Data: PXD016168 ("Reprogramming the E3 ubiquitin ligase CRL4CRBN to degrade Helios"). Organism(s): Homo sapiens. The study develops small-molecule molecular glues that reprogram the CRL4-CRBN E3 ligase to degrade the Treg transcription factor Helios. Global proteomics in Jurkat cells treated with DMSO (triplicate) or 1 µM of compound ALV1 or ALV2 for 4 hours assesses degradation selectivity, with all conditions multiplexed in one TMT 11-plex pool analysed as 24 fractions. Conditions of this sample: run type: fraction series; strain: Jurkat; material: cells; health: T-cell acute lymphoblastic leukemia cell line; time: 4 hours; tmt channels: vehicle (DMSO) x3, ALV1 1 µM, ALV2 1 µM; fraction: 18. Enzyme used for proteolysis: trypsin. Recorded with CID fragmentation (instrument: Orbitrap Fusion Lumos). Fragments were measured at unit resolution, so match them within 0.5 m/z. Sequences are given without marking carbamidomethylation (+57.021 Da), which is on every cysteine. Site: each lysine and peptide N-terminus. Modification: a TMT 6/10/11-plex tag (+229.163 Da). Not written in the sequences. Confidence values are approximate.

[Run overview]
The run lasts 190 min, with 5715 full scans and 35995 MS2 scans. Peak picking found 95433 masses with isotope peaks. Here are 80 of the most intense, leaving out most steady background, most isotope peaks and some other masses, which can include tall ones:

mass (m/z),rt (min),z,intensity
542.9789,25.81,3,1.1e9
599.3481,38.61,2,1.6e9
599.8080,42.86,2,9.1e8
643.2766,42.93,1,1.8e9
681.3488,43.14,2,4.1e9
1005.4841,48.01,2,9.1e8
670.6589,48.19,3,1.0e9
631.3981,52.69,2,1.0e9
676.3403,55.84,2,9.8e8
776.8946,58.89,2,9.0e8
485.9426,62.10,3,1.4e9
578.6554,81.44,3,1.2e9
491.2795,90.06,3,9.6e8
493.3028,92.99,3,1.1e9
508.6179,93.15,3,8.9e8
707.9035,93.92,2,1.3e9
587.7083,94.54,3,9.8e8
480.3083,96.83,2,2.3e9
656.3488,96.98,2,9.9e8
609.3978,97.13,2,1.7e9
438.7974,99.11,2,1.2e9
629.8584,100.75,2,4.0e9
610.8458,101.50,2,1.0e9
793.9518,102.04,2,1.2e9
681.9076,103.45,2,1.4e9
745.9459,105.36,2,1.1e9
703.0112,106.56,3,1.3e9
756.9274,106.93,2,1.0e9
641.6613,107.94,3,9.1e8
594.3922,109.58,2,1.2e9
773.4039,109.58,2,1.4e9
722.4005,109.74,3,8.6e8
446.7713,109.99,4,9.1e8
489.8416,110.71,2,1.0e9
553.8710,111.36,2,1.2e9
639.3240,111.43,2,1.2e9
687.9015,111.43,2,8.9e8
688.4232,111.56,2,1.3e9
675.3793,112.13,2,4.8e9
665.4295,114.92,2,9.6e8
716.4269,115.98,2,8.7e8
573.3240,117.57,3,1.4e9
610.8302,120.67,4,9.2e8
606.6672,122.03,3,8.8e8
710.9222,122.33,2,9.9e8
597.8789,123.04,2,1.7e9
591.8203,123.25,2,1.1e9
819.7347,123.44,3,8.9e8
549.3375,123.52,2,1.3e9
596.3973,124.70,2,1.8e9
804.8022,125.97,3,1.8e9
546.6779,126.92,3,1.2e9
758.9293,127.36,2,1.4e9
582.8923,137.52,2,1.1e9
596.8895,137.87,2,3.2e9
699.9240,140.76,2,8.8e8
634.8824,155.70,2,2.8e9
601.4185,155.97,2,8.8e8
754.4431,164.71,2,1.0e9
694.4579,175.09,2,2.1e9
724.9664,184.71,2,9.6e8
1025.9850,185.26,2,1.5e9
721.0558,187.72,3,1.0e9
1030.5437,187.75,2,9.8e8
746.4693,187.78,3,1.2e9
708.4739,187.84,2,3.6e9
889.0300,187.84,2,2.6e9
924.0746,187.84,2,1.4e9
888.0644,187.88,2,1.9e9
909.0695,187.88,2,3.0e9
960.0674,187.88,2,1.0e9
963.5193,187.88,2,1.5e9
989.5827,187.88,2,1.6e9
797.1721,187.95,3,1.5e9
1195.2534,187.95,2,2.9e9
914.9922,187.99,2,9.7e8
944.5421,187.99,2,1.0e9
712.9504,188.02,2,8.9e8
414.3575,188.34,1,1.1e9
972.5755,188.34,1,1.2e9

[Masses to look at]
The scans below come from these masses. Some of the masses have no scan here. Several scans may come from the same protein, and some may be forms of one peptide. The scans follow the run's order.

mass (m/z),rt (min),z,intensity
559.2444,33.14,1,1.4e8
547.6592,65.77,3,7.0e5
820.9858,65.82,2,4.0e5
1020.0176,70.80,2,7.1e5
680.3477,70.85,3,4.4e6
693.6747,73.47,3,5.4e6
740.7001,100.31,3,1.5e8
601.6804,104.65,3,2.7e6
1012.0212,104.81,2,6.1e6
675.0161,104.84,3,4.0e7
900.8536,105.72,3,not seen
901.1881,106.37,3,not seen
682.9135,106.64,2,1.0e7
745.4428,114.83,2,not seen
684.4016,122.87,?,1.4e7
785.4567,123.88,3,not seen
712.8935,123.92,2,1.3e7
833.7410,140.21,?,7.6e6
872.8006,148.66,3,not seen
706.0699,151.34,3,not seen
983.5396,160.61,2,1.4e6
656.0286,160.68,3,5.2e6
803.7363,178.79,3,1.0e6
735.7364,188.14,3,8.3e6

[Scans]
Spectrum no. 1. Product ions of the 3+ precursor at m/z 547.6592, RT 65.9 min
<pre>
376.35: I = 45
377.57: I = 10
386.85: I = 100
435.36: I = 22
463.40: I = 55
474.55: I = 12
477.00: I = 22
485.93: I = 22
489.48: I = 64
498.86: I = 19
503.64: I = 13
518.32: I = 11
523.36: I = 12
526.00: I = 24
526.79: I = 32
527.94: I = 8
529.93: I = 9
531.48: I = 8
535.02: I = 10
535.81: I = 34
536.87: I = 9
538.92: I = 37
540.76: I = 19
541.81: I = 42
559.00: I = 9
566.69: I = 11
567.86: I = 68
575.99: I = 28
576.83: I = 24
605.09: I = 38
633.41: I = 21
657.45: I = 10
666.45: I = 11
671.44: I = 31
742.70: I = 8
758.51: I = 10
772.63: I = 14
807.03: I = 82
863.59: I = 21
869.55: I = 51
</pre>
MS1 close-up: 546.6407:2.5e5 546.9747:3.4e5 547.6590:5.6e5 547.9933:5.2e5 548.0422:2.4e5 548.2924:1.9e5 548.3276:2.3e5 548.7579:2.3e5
Leading candidate: SPQEPTPSVIK, fairly high, 90%
Fragment assignments:
y1	376.35
y2	489.48
y5	772.63
y5++	386.85
y7++	485.93
b4	671.44
b6	869.55
b6++	435.36
b10++	633.41
y7-H2O++	477.00
b8-H2O++	518.32
b9-H2O++	567.86
parent-H2O+++	541.81

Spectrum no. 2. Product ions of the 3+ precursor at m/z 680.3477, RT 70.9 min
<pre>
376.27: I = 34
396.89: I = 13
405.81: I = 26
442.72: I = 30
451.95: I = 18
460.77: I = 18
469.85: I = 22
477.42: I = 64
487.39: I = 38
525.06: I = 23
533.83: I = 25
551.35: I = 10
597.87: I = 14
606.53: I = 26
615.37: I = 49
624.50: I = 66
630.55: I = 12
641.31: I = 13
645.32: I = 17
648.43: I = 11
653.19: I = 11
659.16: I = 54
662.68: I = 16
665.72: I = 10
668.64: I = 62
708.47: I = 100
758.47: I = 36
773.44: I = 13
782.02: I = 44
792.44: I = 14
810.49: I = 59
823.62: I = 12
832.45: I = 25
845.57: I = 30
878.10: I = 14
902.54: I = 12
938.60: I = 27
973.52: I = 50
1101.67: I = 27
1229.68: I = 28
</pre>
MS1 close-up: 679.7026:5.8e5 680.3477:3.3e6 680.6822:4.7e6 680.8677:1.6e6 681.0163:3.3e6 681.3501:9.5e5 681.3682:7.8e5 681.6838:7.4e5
Leading candidate: GDDQLSGAQQWM[Oxidation]TK, high, 99%
Fragment assignments:
y1	376.27
y2	477.42
y3	624.50
y4	810.49
y4++	405.81
y5	938.60
y5++	469.85
y6++	533.83
y8++	597.87
y9++	641.31
b4	645.32
b5	758.47
b6	845.57
b7	902.54
b7++	451.95
b8	973.52
b8++	487.39
b9	1101.67
b9++	551.35
b10	1229.68
b10++	615.37
b11++	708.47
b12++	782.02
b13++	832.45
y4-H2O	792.44
b7-H2O++	442.72
b13-H2O++	823.62

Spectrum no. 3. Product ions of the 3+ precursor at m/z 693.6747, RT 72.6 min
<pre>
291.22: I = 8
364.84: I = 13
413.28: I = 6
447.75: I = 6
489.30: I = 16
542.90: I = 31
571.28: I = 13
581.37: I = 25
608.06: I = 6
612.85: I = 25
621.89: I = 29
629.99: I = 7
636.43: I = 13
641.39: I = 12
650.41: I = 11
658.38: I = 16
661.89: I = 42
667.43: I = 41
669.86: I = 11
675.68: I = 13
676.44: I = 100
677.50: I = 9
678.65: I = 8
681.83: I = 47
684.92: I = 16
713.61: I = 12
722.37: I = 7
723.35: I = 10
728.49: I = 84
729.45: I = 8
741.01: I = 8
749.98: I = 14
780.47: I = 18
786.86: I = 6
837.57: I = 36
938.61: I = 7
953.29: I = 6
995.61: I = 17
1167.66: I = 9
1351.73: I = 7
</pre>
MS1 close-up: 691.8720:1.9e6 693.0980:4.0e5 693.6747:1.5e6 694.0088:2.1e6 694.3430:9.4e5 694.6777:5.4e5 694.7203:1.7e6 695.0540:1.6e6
Leading candidate: VHDFPSGN[Deamidated]GTGGSFSLNR, fairly high, 95%
Fragment assignments:
y4	489.30
y5	636.43
y6	723.35
y7	780.47
y8	837.57
y9	938.61
y10	995.61
y12	1167.66
y14	1351.73
y14++	676.44
y15++	749.98
b3	581.37
b3++	291.22
b4	728.49
b4++	364.84
b5++	413.28
b8++	542.90
b9++	571.28
b10++	621.89
b11++	650.41
b13++	722.37
b17++	953.29
y14-H2O++	667.43
y15-H2O++	741.01
b10-H2O++	612.85
b11-H2O++	641.39
b12-H2O++	669.86
b13-H2O++	713.61
b14-H2O++	786.86
b4 isotope	729.45

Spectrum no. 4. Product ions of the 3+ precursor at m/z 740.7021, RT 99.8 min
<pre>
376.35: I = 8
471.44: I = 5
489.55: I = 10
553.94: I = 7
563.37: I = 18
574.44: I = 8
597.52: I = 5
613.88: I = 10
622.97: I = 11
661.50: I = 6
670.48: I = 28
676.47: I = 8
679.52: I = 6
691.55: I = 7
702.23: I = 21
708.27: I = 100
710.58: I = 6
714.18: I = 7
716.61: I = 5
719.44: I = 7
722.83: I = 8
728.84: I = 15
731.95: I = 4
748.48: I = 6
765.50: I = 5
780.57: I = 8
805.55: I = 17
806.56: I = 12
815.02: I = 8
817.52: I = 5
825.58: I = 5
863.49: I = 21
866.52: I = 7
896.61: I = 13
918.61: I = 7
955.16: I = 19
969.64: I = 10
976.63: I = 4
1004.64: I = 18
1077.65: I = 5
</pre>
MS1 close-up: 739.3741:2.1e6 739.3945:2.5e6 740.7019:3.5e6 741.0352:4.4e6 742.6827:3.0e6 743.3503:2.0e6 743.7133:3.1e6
Leading candidate: LQPEESTETLDSSYVVGH, fairly high, 90%
Fragment assignments:
y5	574.44
y6	661.50
y7	748.48
y8	863.49
y9	976.63
y10	1077.65
b2	471.44
b9++	622.97
b12++	780.57
b15++	955.16
b16++	1004.64
y16-H2O++	866.52
b9-H2O++	613.88
b10-H2O++	670.48
b13-H2O++	815.02
b14-H2O++ or b6-NH3	896.61

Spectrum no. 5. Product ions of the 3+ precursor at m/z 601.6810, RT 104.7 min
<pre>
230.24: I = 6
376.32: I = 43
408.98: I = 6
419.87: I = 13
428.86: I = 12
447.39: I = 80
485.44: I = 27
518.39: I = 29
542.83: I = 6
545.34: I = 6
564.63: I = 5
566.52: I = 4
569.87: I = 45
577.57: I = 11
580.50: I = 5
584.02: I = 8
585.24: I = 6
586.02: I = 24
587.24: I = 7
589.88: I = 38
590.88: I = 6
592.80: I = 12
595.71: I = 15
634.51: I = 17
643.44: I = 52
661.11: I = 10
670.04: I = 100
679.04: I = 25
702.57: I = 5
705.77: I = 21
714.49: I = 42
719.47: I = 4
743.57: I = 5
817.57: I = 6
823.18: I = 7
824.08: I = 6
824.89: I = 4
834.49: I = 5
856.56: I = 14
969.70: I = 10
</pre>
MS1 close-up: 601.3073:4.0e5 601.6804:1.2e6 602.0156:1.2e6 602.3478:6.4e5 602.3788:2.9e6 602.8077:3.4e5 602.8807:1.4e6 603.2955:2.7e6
Leading candidate: DLSPTLIDNSAAK, high, 99%
Fragment assignments:
y1	376.32
y2	447.39
y3	518.39
y5	719.47
y6	834.49
b3	545.34
b5	743.57
b6	856.56
b6++	428.86
b7	969.70
b7++	485.44
b8++	542.83
b10++	643.44
b11++	679.04
b12++	714.49
y6-NH3	817.57
b6-H2O++	419.87
b10-H2O++	634.51
b11-H2O++	670.04
parent-H2O+++	595.71

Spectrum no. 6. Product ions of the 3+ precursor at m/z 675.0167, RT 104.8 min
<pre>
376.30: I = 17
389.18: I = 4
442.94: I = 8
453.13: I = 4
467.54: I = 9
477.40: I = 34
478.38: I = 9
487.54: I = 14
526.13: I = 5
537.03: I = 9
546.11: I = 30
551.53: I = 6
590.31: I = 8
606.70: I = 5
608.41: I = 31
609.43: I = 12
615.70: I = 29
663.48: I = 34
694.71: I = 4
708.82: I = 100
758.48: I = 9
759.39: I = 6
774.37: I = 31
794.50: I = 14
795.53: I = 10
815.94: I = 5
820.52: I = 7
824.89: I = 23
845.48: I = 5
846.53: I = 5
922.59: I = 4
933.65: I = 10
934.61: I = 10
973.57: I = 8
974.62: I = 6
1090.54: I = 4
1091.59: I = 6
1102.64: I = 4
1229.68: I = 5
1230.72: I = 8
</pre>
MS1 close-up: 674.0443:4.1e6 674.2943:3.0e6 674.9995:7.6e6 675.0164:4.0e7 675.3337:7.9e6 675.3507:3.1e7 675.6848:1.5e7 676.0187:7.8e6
Compared with scan 2, this peptide measures about 15.99 Da lighter. The peaks in common include scan 2's b8, b8++, b9++, b10, b10++, b11++, y1 and y2. Shifted by that mass: scan 2's y3 to 608.41, y4 to 794.50, y5 to 922.59.
Leading candidate: GDDQLSGAQQWMTK, high, 99%
Fragment assignments:
y1	376.30
y2	477.40
y3	608.41
y4	794.50
y5	922.59
b5	758.48
b6	845.48
b8	973.57
b8++	487.54
b9++	551.53
b10	1229.68
b10++	615.70
b11++	708.82
b7-H2O++	442.94
y2 isotope	478.38
y3 isotope	609.43
b5 isotope	759.39

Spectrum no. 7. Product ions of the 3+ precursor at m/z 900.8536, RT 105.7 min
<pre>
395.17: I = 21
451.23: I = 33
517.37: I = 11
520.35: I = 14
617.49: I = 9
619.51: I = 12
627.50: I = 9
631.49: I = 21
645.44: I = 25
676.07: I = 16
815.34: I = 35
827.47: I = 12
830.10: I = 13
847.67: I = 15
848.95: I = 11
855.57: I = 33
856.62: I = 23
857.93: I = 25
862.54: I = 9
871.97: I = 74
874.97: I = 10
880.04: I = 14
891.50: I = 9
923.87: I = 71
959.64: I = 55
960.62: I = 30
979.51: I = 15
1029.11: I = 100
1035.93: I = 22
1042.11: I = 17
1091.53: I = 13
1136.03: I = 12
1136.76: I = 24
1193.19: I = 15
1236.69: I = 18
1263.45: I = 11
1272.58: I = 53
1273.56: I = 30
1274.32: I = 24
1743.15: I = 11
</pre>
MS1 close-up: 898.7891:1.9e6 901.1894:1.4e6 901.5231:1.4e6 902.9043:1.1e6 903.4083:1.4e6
Leading candidate: SLSQPLPPRPSPAALPGGEVSGK, fairly high, 90%
Fragment assignments:
y3	520.35
y4	619.51
y7	862.54
y8	959.64
y16++	874.97
y17++	923.87
y21++	1136.03
b3	517.37
b4	645.44
b6	855.57
b14++	815.34
b15++	871.97
b20++	1091.53
b4-H2O	627.50
a4	617.49
a6	827.47
b6 isotope	856.62
y8 isotope	960.62

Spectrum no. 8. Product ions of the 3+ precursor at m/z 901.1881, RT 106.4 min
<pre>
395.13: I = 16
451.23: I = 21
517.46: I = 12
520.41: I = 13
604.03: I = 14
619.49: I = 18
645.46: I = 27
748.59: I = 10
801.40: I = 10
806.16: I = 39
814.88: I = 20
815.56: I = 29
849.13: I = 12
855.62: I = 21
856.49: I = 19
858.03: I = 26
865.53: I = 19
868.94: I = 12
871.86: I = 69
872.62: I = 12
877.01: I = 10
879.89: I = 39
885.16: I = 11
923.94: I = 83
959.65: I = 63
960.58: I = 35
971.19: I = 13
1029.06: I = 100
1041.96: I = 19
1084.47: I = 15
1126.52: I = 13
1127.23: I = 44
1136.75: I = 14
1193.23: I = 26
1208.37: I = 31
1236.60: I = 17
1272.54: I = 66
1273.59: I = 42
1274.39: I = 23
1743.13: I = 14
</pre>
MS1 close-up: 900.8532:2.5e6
Leading candidate: SLSQPLPPRPSPAALPGGEVSGK with an M+1 precursor, fairly high, 90%
Fragment assignments:
y3	520.41
y4	619.49
y8	959.65
y17++	923.94
y19++	1029.06
b3	517.46
b4	645.46
b6	855.62
b14++	814.88
b15++	871.86
b19++	1041.96
y18-H2O++	971.19
y21-H2O++	1127.23
b14-H2O++	806.16
y5 or y14++	748.59
y8 isotope	960.58

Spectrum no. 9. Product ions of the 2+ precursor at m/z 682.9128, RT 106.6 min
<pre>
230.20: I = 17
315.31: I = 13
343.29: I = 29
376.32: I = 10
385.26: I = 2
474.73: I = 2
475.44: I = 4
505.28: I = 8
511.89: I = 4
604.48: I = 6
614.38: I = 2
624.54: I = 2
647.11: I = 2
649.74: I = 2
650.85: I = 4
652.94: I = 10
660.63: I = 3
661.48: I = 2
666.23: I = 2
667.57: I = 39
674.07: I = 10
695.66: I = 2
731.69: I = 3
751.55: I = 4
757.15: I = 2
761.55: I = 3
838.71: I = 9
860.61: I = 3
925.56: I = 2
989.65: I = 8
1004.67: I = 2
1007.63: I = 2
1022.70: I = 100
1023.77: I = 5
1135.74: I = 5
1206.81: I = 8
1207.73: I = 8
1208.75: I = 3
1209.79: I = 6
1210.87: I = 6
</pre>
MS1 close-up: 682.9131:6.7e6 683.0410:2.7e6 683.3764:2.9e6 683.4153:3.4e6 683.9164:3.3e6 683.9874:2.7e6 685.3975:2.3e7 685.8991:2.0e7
Leading candidate: LPSSFVEK, high, 99%
Fragment assignments:
y1	376.32
y2	505.28
y3	604.48
y4	751.55
y5	838.71
y6	925.56
y7	1022.70
y7++	511.89
b1	343.29
b4	614.38
b5	761.55
b6	860.61
b7	989.65
y7-H2O	1004.67
a1	315.31
parent-H2O++	674.07
y7 isotope	1023.77

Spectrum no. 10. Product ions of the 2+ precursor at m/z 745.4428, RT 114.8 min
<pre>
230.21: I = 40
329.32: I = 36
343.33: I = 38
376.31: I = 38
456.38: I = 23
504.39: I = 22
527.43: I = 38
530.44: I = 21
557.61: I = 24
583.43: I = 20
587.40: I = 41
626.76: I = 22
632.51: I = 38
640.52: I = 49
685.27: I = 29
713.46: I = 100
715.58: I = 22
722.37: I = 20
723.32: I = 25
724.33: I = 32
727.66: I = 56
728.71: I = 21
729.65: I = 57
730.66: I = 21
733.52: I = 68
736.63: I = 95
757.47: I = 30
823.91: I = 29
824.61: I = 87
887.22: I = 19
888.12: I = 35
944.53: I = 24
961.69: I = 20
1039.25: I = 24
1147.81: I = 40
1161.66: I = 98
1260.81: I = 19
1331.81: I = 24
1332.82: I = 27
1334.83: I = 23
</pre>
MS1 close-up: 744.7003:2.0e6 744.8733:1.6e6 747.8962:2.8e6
Leading candidate: LWTDIQQK, high, 98%
Fragment assignments:
y1	376.31
y2	504.39
y3	632.51
y6	961.69
y7	1147.81
b1	343.33
y6-NH3	944.53
parent-H2O++	736.63

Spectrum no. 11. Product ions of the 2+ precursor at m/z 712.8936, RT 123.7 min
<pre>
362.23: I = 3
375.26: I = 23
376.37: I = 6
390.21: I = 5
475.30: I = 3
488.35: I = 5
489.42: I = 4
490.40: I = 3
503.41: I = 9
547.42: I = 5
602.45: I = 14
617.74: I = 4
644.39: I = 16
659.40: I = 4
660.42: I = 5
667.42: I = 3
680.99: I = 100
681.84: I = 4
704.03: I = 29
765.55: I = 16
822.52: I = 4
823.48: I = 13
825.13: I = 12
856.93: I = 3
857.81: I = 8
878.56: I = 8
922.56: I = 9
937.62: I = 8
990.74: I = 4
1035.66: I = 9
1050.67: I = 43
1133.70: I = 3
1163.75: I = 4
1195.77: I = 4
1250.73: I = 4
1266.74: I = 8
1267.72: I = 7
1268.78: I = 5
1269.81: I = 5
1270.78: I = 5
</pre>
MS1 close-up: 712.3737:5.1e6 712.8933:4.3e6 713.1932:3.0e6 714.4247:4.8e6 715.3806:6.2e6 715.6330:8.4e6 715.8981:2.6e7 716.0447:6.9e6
Leading candidate: CLVYLGDLSR, high, 99%
Fragment assignments:
y3	375.26
y5	547.42
y6	660.42
y7	823.48
y8	922.56
y9	1035.66
b1	390.21
b2	503.41
b3	602.45
b4	765.55
b5	878.56
b7	1050.67
b8	1163.75
b9	1250.73
a1	362.23
a2	475.30
parent-H2O++	704.03
y3 isotope	376.37

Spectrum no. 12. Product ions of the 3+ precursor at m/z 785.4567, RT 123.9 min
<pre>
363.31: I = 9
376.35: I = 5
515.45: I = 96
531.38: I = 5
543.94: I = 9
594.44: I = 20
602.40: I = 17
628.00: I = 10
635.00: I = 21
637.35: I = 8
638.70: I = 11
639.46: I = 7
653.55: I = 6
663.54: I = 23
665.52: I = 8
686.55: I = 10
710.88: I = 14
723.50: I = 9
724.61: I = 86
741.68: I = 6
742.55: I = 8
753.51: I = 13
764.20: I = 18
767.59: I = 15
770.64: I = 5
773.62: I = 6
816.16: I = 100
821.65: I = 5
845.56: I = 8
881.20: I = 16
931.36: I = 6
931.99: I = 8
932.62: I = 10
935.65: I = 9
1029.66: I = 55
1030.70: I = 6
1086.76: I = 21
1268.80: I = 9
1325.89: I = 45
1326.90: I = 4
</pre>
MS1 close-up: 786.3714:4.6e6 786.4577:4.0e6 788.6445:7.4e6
Leading candidate: AAPLAAPPPAPAAPPAVAPPAGPR, fairly high, 90%
Fragment assignments:
y6	594.44
y7	665.52
y10	932.62
y11	1029.66
y11++	515.45
y14	1268.80
y14++	635.00
y17++	767.59
y18++	816.16
b5	653.55
b6	724.61
b7	821.65
b10	1086.76
b10++	543.94
b12++	628.00
b13	1325.89
b13++	663.54
b17++	845.56
b18++	881.20
y11 isotope	1030.70
b13 isotope	1326.90

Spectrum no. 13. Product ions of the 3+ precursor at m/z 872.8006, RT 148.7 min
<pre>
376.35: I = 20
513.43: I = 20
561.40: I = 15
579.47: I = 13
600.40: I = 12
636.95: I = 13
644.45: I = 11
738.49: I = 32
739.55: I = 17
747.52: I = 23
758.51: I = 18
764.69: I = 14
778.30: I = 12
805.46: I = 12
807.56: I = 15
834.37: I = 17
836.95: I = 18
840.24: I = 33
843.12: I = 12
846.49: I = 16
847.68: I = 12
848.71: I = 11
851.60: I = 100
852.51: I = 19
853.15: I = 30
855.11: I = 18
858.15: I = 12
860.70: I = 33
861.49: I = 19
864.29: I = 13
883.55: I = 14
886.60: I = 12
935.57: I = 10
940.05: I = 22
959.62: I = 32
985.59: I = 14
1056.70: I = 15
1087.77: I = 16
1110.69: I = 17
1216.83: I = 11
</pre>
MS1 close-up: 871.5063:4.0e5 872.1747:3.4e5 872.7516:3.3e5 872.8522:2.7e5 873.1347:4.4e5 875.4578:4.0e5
Leading candidate: ELQFIVQEQDTAVQNMHK, high, 99%
Fragment assignments:
y1	376.35
y2	513.43
y3	644.45
y4	758.51
y5	886.60
y6	985.59
y7	1056.70
y8++	579.47
y9++	636.95
y14++	935.57
b3	600.40
b4	747.52
b5	860.70
b6	959.62
b7	1087.77
b8	1216.83
b12-H2O++	807.56

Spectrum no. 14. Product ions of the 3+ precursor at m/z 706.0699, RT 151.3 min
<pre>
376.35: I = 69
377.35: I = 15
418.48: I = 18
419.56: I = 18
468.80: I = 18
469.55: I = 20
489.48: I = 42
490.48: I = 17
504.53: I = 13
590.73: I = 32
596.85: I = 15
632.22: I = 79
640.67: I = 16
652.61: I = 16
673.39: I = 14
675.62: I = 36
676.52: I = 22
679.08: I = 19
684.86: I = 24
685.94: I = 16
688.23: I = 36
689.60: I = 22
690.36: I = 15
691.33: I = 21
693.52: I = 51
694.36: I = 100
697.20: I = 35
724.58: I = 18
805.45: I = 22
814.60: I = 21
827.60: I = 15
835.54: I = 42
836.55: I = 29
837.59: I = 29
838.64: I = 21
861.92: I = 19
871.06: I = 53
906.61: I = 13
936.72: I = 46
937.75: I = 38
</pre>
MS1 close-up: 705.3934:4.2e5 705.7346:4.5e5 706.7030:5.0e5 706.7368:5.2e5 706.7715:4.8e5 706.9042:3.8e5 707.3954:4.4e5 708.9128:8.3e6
Leading candidate: PGNILLVDGTACGEIK with an M+1 precursor, fairly high, 90%
Fragment assignments:
y1	376.35
y2	489.48
y4	675.62
y5	835.54
y5++	418.48
y6	906.61
y7++	504.53
y9++	590.73
b5	724.58
b7	936.72
b11-H2O++	632.22
y1 isotope	377.35
y2 isotope	490.48
y5 isotope	836.55

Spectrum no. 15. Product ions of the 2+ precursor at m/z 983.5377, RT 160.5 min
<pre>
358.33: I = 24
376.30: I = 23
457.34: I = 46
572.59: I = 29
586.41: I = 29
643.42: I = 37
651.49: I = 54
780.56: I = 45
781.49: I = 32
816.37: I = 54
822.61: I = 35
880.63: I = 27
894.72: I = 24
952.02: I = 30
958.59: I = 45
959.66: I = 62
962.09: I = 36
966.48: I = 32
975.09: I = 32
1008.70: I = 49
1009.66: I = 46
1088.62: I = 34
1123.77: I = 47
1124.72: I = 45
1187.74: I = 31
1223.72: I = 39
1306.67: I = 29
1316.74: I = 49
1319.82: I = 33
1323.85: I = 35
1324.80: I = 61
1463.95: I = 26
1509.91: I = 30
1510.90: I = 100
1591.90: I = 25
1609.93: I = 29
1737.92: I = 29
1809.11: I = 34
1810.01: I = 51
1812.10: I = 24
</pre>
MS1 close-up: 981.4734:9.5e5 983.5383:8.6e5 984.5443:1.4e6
Leading candidate: GAVWTVDEVEFQK, high, 99%
Fragment assignments:
y1	376.30
y3	651.49
y4	780.56
y6	1008.70
y7	1123.77
y9	1323.85
y10	1509.91
b2	358.33
b3	457.34
b4	643.42
b7	958.59
y9-NH3	1306.67
y11-NH3	1591.90

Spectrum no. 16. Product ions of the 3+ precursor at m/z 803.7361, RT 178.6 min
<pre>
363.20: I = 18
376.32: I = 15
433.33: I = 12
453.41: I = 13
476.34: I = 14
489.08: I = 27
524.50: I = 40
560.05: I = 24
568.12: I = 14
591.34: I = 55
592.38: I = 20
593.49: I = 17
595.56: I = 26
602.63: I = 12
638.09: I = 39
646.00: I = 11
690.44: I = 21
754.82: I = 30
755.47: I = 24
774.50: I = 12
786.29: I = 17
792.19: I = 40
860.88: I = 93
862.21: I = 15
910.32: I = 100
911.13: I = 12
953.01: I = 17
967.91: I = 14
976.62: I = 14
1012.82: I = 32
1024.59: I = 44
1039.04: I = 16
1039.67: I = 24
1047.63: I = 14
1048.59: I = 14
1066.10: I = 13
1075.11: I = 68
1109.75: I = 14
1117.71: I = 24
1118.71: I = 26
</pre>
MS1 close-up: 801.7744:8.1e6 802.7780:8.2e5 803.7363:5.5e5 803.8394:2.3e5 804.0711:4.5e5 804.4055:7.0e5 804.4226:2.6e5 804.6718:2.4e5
Leading candidate: NLMMEGAASSAGEQLVDLTSR, fairly high, 90%
Fragment assignments:
y3	363.20
y4	476.34
y5	591.34
y6	690.44
y10	1117.71
b7	976.62
b8	1047.63
b8++	524.50
b15++	860.88
b16++	910.32
b11-H2O++ or y12++	638.09
b17++ or y19-H2O++	967.91
y5 isotope	592.38

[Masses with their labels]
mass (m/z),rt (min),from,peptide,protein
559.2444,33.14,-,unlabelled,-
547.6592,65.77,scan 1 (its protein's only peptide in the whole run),SPQEPTPSVIK,ELK4 (rests on one peptide)
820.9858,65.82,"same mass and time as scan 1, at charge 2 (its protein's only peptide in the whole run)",SPQEPTPSVIK,ELK4 (rests on one peptide)
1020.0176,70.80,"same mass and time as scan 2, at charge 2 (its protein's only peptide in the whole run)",GDDQLSGAQQWM[Oxidation]TK,PRCC (rests on one peptide)
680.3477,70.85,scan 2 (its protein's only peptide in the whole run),GDDQLSGAQQWM[Oxidation]TK,PRCC (rests on one peptide)
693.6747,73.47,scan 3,VHDFPSGN[Deamidated]GTGGSFSLNR,TRIP12
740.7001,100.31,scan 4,LQPEESTETLDSSYVVGH,SPICE1
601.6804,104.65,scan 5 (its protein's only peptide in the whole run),DLSPTLIDNSAAK,CTTNBP2NL (rests on one peptide)
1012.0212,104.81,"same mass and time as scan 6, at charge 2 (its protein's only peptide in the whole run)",GDDQLSGAQQWMTK,PRCC (rests on one peptide)
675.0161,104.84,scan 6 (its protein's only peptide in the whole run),GDDQLSGAQQWMTK,PRCC (rests on one peptide)
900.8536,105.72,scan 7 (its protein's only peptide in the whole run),SLSQPLPPRPSPAALPGGEVSGK,PPM1D (rests on one peptide)
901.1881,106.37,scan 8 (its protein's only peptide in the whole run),SLSQPLPPRPSPAALPGGEVSGK with an M+1 precursor,PPM1D (rests on one peptide)
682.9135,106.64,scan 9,LPSSFVEK,SMG1
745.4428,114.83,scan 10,LWTDIQQK,SPICE1
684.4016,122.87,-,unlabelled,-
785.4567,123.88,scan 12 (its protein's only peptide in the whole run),AAPLAAPPPAPAAPPAVAPPAGPR,SAMD1 (rests on one peptide)
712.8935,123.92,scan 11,CLVYLGDLSR,SMG5
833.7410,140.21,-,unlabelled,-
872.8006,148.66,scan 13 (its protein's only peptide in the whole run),ELQFIVQEQDTAVQNMHK,CCDC171 (rests on one peptide)
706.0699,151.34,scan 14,PGNILLVDGTACGEIK with an M+1 precursor,-
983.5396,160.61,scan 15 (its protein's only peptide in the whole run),GAVWTVDEVEFQK,FOXP1 (rests on one peptide)
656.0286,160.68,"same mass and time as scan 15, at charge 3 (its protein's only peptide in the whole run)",GAVWTVDEVEFQK,FOXP1 (rests on one peptide)
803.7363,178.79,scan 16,NLMMEGAASSAGEQLVDLTSR,SMG1
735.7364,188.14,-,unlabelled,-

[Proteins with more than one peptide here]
- Scans 4 and 10: 2 peptides of Spindle and centriole-associated protein 1 (SPICE1, Q8N0Z3). These scans cover residues 220-227 and 266-283 of its 855 residues.
- Scans 9 and 16: 2 peptides of Serine/threonine-protein kinase SMG1 (SMG1, Q96Q15). These scans cover residues 515-522 and 2779-2799 of its 3661 residues.